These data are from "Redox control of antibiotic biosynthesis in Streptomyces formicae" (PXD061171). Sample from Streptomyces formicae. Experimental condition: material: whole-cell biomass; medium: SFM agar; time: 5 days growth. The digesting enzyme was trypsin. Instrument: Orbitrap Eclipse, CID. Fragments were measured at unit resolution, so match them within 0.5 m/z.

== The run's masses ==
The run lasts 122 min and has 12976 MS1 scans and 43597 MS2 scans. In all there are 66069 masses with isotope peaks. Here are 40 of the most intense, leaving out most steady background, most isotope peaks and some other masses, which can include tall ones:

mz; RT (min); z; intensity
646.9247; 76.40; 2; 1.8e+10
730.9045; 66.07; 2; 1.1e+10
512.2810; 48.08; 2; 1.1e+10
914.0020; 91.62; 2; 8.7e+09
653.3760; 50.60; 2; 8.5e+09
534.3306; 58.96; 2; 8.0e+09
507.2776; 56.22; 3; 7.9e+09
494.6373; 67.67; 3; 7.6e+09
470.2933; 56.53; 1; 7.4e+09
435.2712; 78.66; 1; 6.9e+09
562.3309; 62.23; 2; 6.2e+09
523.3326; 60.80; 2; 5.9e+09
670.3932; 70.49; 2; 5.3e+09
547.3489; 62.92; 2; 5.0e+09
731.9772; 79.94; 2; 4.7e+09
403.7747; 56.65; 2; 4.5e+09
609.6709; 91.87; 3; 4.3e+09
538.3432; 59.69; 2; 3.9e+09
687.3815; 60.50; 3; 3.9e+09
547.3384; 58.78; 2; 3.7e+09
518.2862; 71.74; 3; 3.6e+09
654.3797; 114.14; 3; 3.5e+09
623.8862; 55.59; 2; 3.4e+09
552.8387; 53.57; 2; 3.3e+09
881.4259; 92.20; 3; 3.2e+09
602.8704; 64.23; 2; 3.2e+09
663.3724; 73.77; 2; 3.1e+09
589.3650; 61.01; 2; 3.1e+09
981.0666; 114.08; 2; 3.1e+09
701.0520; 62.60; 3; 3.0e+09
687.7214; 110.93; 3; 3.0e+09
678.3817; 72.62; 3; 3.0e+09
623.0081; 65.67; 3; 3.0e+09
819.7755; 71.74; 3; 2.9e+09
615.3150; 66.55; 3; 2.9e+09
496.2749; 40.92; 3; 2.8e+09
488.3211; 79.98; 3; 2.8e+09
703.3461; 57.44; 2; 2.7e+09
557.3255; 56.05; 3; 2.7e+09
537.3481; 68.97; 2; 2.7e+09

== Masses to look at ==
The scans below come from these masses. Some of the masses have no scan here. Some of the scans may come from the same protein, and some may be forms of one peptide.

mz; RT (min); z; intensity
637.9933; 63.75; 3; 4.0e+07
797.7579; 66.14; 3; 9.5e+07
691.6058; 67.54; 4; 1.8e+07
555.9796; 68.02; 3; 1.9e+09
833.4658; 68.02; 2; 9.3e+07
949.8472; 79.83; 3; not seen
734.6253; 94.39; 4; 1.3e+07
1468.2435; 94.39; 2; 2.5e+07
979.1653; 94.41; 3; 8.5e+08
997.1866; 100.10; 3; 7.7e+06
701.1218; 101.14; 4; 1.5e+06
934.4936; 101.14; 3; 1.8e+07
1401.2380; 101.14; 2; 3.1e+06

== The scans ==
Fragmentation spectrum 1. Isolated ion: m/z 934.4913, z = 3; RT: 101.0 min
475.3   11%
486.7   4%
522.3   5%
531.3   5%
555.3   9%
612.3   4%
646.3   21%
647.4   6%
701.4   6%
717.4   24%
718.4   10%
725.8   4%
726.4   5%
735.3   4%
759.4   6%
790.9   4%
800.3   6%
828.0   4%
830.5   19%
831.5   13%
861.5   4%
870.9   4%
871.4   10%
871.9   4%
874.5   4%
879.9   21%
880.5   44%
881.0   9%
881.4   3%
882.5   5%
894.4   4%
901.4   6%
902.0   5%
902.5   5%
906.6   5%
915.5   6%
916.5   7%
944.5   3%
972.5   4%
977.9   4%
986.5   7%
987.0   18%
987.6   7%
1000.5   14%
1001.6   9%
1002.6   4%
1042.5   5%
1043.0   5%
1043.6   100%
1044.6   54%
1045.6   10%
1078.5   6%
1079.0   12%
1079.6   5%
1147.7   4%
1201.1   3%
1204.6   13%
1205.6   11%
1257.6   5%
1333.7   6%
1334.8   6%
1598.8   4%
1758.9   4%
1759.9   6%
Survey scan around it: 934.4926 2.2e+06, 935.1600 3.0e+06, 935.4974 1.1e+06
Proposed peptides: {"(tmtpro)-GLPEVDGAPGGTLEGFGILADELNR": "99%"}
Protein: DUF676 domain-containing protein (KY5_3666, A0A291QB45)
Matched peaks: b2+ (475.3), y4+ (531.3), y5+ (646.3), y5+ 13C (647.4), b4+ (701.4), y6+ (717.4), y6+ 13C (718.4), b15++ (828.0), y7+ (830.5), y17-NH3++ or y17-H2O++ (871.4), y17++ (879.9), b16++ (901.4), y18-H2O++ (906.6), b7+ (972.5), b18++ (987.0), y9+ (1000.5), b8+ (1043.6), b8+ 13C (1044.6), b20++ (1079.0), y10+ (1147.7), y11+ (1204.6), y11+ 13C (1205.6), y12+ (1333.7), y12+ 13C (1334.8), y17+ (1758.9)

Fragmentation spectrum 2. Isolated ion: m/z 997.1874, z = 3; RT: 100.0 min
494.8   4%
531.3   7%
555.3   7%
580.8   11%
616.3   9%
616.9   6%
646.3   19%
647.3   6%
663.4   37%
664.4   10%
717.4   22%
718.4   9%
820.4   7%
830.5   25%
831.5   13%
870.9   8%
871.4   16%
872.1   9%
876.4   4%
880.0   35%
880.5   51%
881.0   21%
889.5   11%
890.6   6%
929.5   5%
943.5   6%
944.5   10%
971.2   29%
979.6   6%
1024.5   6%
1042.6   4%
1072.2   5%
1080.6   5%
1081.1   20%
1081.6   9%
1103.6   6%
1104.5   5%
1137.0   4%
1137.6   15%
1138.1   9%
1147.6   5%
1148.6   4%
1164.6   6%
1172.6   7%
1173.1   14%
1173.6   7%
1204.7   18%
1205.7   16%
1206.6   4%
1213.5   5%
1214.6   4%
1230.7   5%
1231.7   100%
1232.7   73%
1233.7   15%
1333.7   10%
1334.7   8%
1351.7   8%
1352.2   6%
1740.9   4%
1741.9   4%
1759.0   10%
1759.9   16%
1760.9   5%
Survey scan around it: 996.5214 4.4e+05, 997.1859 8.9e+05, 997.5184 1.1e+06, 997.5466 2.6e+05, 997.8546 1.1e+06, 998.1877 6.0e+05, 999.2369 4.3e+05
Relative to scan 1, the neutral mass is about 188.09 Da heavier. Shared peaks include that scan's y5+, y6+, y7+, y10+, y11+, y12+, y17+ and y17++. Shifted by that mass, divided by the ion's charge: scan 1's b2+ to 663.4 (b4+ here), b4+ to 889.5 (b6+ here), b8+ to 1231.7 (b10+ here), b18++ to 1081.1 (b20++ here), b20++ to 1172.6 (b22++ here).
Proposed peptides: {"(tmtpro)-TSGLPEVDGAPGGTLEGFGILADELNR": "99%"}
Protein: DUF676 domain-containing protein (KY5_3666, A0A291QB45)
Matched peaks: y4+ (531.3), y5+ (646.3), y5+ 13C (647.3), b4+ (663.4), b4+ 13C (664.4), y6+ (717.4), y6+ 13C (718.4), y7+ (830.5), y17-H2O++ (870.9), y17++ (880.0), b6+ (889.5), b6+ 13C (890.6), y8+ (943.5), y19++ (944.5), b20++ (1081.1), b8+ (1103.6), b8+ 13C (1104.5), b21++ (1137.6), y10+ (1147.6), b22++ (1172.6), y11+ (1204.7), y11+ 13C (1205.7), b10+ (1231.7), b10+ 13C (1232.7), y12+ (1333.7), y12+ 13C (1334.7), y17-H2O+ (1740.9), y17+ (1759.0)

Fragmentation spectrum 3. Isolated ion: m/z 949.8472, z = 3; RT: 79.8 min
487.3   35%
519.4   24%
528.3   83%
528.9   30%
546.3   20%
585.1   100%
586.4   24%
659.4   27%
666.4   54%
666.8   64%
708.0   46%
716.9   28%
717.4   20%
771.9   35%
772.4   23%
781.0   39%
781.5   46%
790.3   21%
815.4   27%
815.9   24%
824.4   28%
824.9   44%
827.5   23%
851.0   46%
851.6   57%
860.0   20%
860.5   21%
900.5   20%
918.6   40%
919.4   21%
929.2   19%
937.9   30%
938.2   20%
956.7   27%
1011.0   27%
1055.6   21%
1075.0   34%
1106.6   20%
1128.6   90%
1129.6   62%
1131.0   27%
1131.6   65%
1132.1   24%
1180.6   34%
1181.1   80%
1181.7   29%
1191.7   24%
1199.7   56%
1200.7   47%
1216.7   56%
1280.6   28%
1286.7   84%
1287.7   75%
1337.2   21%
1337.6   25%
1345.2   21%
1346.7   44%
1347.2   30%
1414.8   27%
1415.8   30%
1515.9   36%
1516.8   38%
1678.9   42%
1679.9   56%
Proposed peptides: {"(tmtpro)-GLAITGTHLYTQ(deam)SAGDEQLVAQLR": "90%"}
Protein: DUF676 domain-containing protein (KY5_3666, A0A291QB45)
Matched peaks: y4+ (487.3), b8++ or b3-H2O+ (528.3), b3+ (546.3), b9++ (585.1), y5+ (586.4), b4+ (659.4), b10++ (666.4), b11++ (716.9), b12-H2O++ (772.4), b12++ (781.5), b13-H2O++ (815.9), b13++ (824.9), y7+ (827.5), b14++ (860.5), b7-H2O+ (900.5), b7+ (918.6), b7+ 13C (919.4), y8+ or y17-H2O++ (956.7), b17++ (1011.0), b8+ (1055.6), b18++ (1075.0), y10+ (1128.6), y10+ 13C (1129.6), b19++ (1131.6), b20++ (1181.1), y11+ (1199.7), y11+ 13C (1200.7), b21++ (1216.7), b22++ (1280.6), y12+ (1286.7), y12+ 13C (1287.7), b23++ (1337.6), b11-H2O+ (1414.8), y13+ (1415.8), y14+ (1516.8), y15+ (1679.9)

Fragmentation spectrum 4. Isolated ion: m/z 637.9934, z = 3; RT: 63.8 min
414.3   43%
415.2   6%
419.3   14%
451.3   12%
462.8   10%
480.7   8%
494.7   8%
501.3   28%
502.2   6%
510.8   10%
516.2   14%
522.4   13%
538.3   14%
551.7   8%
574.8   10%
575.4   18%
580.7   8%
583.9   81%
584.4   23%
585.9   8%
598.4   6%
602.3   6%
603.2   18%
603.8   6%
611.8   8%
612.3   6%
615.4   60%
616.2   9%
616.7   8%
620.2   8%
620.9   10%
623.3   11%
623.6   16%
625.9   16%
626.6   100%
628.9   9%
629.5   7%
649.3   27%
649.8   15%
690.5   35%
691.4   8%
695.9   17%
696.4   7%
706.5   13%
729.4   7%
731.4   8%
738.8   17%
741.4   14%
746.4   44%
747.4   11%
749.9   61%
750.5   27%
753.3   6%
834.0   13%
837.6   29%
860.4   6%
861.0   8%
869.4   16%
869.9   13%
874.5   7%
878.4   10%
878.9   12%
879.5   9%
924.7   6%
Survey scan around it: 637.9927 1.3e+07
Proposed peptides: {"(tmtpro)-LNSAFSNQMNSPAAR": "99%"}
Protein: DUF676 domain-containing protein (KY5_3666, A0A291QB45)
Matched peaks: y4+ (414.3), y4+ 13C (415.2), y9++ (494.7), y5+ (501.3), y5+ 13C (502.2), y10++ (538.3), b8++ (583.9), y6-NH3+ (598.4), y11++ (611.8), y6+ (615.4), y6+ 13C (616.2), b9++ (649.3), b4+ (690.5), b4+ 13C (691.4), b10++ (706.5), y7-NH3+ (729.4), y7+ (746.4), y7+ 13C (747.4), b11++ (749.9), b13++ (834.0), b5+ (837.6), b14-H2O++ (860.4), b14++ (869.4), y8+ (874.5)

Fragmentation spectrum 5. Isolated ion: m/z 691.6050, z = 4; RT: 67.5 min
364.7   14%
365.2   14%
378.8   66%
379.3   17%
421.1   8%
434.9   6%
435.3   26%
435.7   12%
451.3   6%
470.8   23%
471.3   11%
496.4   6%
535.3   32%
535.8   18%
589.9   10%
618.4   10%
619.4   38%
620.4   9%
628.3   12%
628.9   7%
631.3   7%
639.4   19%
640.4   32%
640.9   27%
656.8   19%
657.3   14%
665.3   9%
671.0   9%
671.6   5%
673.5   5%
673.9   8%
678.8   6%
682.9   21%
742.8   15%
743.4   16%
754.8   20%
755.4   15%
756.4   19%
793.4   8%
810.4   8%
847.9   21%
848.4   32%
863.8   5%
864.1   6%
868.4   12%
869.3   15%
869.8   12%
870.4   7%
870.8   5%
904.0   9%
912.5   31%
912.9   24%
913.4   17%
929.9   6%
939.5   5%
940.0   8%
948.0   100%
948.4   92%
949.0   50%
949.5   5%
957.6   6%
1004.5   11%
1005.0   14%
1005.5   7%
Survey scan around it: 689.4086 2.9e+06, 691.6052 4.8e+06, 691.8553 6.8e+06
Proposed peptides: {"(tmtpro)-WQHIAEWNDTPETDK(tmtpro)ER": "99%"}
Protein: DUF676 domain-containing protein (KY5_3666, A0A291QB45)
Matched peaks: b3++ (378.8), b4++ (435.3), b5++ (470.8), b6++ (535.3), y7++ (589.9), b2+ (619.4), b2+ 13C (620.4), b7++ (628.3), y8++ (640.4), b9++ (742.8), y10++ (754.8), b3+ (756.4), b10++ (793.4), y11++ (847.9), y12++ (912.5), y13++ (948.0), y14++ (1004.5)

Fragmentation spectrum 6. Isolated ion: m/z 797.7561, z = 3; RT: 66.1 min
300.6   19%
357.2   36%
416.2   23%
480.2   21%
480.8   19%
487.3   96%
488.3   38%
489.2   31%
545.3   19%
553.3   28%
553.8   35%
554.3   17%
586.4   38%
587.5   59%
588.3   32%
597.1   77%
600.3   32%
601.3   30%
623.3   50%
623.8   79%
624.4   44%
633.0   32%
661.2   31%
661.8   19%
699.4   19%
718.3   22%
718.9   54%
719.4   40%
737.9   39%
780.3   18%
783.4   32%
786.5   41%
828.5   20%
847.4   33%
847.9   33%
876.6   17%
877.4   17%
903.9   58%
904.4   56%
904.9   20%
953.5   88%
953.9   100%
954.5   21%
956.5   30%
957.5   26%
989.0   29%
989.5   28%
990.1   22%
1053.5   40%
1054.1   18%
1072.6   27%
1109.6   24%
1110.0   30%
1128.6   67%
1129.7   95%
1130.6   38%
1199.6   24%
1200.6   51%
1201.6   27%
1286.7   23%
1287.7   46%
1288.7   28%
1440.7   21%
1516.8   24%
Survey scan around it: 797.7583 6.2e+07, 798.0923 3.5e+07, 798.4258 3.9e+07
Compared with scan 3, the neutral mass is about 456.27 Da lighter. Shared peaks include scan 3's y4+, y5+, y10+, y11+ and y12+. Shifted by that mass, divided by the ion's charge: that scan's b9++ to 357.2 (b4++ here), b12++ to 553.3 (b7++ here), b13++ to 597.1 (b8++ here), b19++ to 903.9 (b14++ here).
Proposed peptides: {"(tmtpro)-GTHLYTQSAGDEQLVAQLR": "99%"}
Protein: DUF676 domain-containing protein (KY5_3666, A0A291QB45)
Matched peaks: b3++ (300.6), b4++ (357.2), y3+ (416.2), y4+ (487.3), y4+ 13C (488.3), b7++ (553.3), y5+ (586.4), b8++ (597.1), b3+ or y11++ (600.3), b10++ (661.2), y6+ (699.4), b11++ (718.3), b5+ (876.6), b14++ (903.9), b15++ (953.5), y8+ (956.5), y10+ (1128.6), y11+ (1199.6), y12+ (1286.7)

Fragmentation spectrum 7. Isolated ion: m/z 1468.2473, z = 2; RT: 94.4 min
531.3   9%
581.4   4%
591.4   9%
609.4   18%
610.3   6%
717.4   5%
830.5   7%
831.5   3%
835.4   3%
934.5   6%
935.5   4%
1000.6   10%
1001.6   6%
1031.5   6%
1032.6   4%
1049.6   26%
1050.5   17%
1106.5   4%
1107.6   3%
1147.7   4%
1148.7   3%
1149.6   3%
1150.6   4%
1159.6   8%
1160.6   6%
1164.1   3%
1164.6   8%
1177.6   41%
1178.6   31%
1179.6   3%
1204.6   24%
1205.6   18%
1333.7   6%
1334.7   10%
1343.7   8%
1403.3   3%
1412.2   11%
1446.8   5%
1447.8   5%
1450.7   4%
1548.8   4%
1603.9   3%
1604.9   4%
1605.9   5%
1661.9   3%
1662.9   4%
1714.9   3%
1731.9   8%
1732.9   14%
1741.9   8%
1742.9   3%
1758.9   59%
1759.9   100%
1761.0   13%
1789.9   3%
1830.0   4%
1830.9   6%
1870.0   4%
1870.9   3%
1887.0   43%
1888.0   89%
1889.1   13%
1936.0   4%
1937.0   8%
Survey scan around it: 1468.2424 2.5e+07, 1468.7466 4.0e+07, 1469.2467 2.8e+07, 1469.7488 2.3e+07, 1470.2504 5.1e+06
Against scan 2, the neutral mass is about 54.06 Da lighter. Shared peaks include scan 2's y4+, y6+, y7+, y10+, y11+, y12+ and y17+. Moved by the same mass: scan 2's b4+ to 609.4 (b6+ here), b6+ to 835.4 (b8+ here), b8+ to 1049.6 (b10+ here), b10+ to 1177.6 (b12+ here).
Proposed peptides: {"IHTSGLPEVDGAPGGTLEGFGILADELNR": "99%"}
Protein: DUF676 domain-containing protein (KY5_3666, A0A291QB45)
Matched peaks: y4+ (531.3), a6+ (581.4), b6-H2O+ (591.4), b6+ (609.4), b6+ 13C (610.3), y6+ (717.4), y7+ (830.5), b8+ (835.4), b9+ (934.5), b9+ 13C (935.5), y9+ (1000.6), b10-H2O+ (1031.5), b10+ (1049.6), b10+ 13C (1050.5), b11+ (1106.5), b11+ 13C (1107.6), y10+ (1147.7), y10+ 13C (1148.7), a12+ (1149.6), b12-H2O+ (1159.6), y23++ (1164.1), b12+ (1177.6), b12+ 13C (1178.6), y11+ (1204.6), y11+ 13C (1205.6), y12+ (1333.7), y13+ (1446.8), y13+ 13C (1447.8), y15+ (1604.9), y15+ 13C (1605.9), y16+ (1661.9), b18-NH3+ (1714.9), b18+ (1731.9), y17-NH3+ (1741.9), y17-NH3+ 13C (1742.9), y17+ (1758.9), y18+ (1830.0), y19-NH3+ (1870.0), y19-NH3+ 13C (1870.9), y19+ (1887.0), b20+ (1936.0)

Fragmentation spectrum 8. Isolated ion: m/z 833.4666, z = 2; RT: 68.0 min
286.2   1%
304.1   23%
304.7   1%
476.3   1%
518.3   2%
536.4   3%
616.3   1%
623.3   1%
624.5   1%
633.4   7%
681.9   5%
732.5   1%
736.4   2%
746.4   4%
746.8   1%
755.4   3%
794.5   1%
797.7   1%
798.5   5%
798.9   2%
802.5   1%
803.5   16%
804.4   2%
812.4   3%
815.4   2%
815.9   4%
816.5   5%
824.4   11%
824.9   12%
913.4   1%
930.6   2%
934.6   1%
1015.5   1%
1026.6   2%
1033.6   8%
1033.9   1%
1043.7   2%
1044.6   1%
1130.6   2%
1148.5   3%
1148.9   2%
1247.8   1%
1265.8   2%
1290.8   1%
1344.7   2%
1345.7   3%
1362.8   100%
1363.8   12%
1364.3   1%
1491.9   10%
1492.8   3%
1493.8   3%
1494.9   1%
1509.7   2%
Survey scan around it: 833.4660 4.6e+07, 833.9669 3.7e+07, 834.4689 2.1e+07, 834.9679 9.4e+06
Proposed peptides: {"(tmtpro)-GRDVVVLGFDER": "99%"}
Protein: DUF676 domain-containing protein (KY5_3666, A0A291QB45)
Matched peaks: y2+ (304.1), b3-NH3+ (616.3), y5+ (623.3), b3+ (633.4), b10++ (681.9), b4+ (732.5), y6+ (736.4), b11++ (746.4), a5+ (803.5), parent-H2O++ (824.4), b6+ (930.6), y9+ (1033.6), b7+ (1043.7), b7+ 13C (1044.6), y10-H2O+ (1130.6), y10+ (1148.5), b9+ (1247.8), b10-NH3+ (1345.7), b10+ (1362.8), b10+ 13C (1363.8), b11+ (1491.9), b11+ 13C (1492.8)

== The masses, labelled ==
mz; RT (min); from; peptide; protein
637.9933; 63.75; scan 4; (tmtpro)-LNSAFSNQMNSPAAR; DUF676 domain-containing protein (A0A291QB45)
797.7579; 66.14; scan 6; (tmtpro)-GTHLYTQSAGDEQLVAQLR; DUF676 domain-containing protein (A0A291QB45)
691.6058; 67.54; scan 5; (tmtpro)-WQHIAEWNDTPETDK(tmtpro)ER; DUF676 domain-containing protein (A0A291QB45)
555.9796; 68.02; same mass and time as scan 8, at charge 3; (tmtpro)-GRDVVVLGFDER; DUF676 domain-containing protein (A0A291QB45)
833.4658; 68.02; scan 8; (tmtpro)-GRDVVVLGFDER; DUF676 domain-containing protein (A0A291QB45)
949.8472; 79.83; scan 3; (tmtpro)-GLAITGTHLYTQ(deam)SAGDEQLVAQLR; DUF676 domain-containing protein (A0A291QB45)
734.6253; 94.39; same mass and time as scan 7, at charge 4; IHTSGLPEVDGAPGGTLEGFGILADELNR; DUF676 domain-containing protein (A0A291QB45)
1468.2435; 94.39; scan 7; IHTSGLPEVDGAPGGTLEGFGILADELNR; DUF676 domain-containing protein (A0A291QB45)
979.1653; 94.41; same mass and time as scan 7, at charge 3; IHTSGLPEVDGAPGGTLEGFGILADELNR; DUF676 domain-containing protein (A0A291QB45)
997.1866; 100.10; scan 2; (tmtpro)-TSGLPEVDGAPGGTLEGFGILADELNR; DUF676 domain-containing protein (A0A291QB45)
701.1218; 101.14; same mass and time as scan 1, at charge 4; (tmtpro)-GLPEVDGAPGGTLEGFGILADELNR; DUF676 domain-containing protein (A0A291QB45)
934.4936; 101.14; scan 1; (tmtpro)-GLPEVDGAPGGTLEGFGILADELNR; DUF676 domain-containing protein (A0A291QB45)
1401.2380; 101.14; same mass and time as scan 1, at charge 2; (tmtpro)-GLPEVDGAPGGTLEGFGILADELNR; DUF676 domain-containing protein (A0A291QB45)

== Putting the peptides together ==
- Scans 1, 2, 3, 4, 5, 6, 7 and 8: 8 peptides of DUF676 domain-containing protein (KY5_3666, A0A291QB45). These scans cover residues 102-113, 198-212, 216-232, 277-300 and 309-337 of its 413 residues.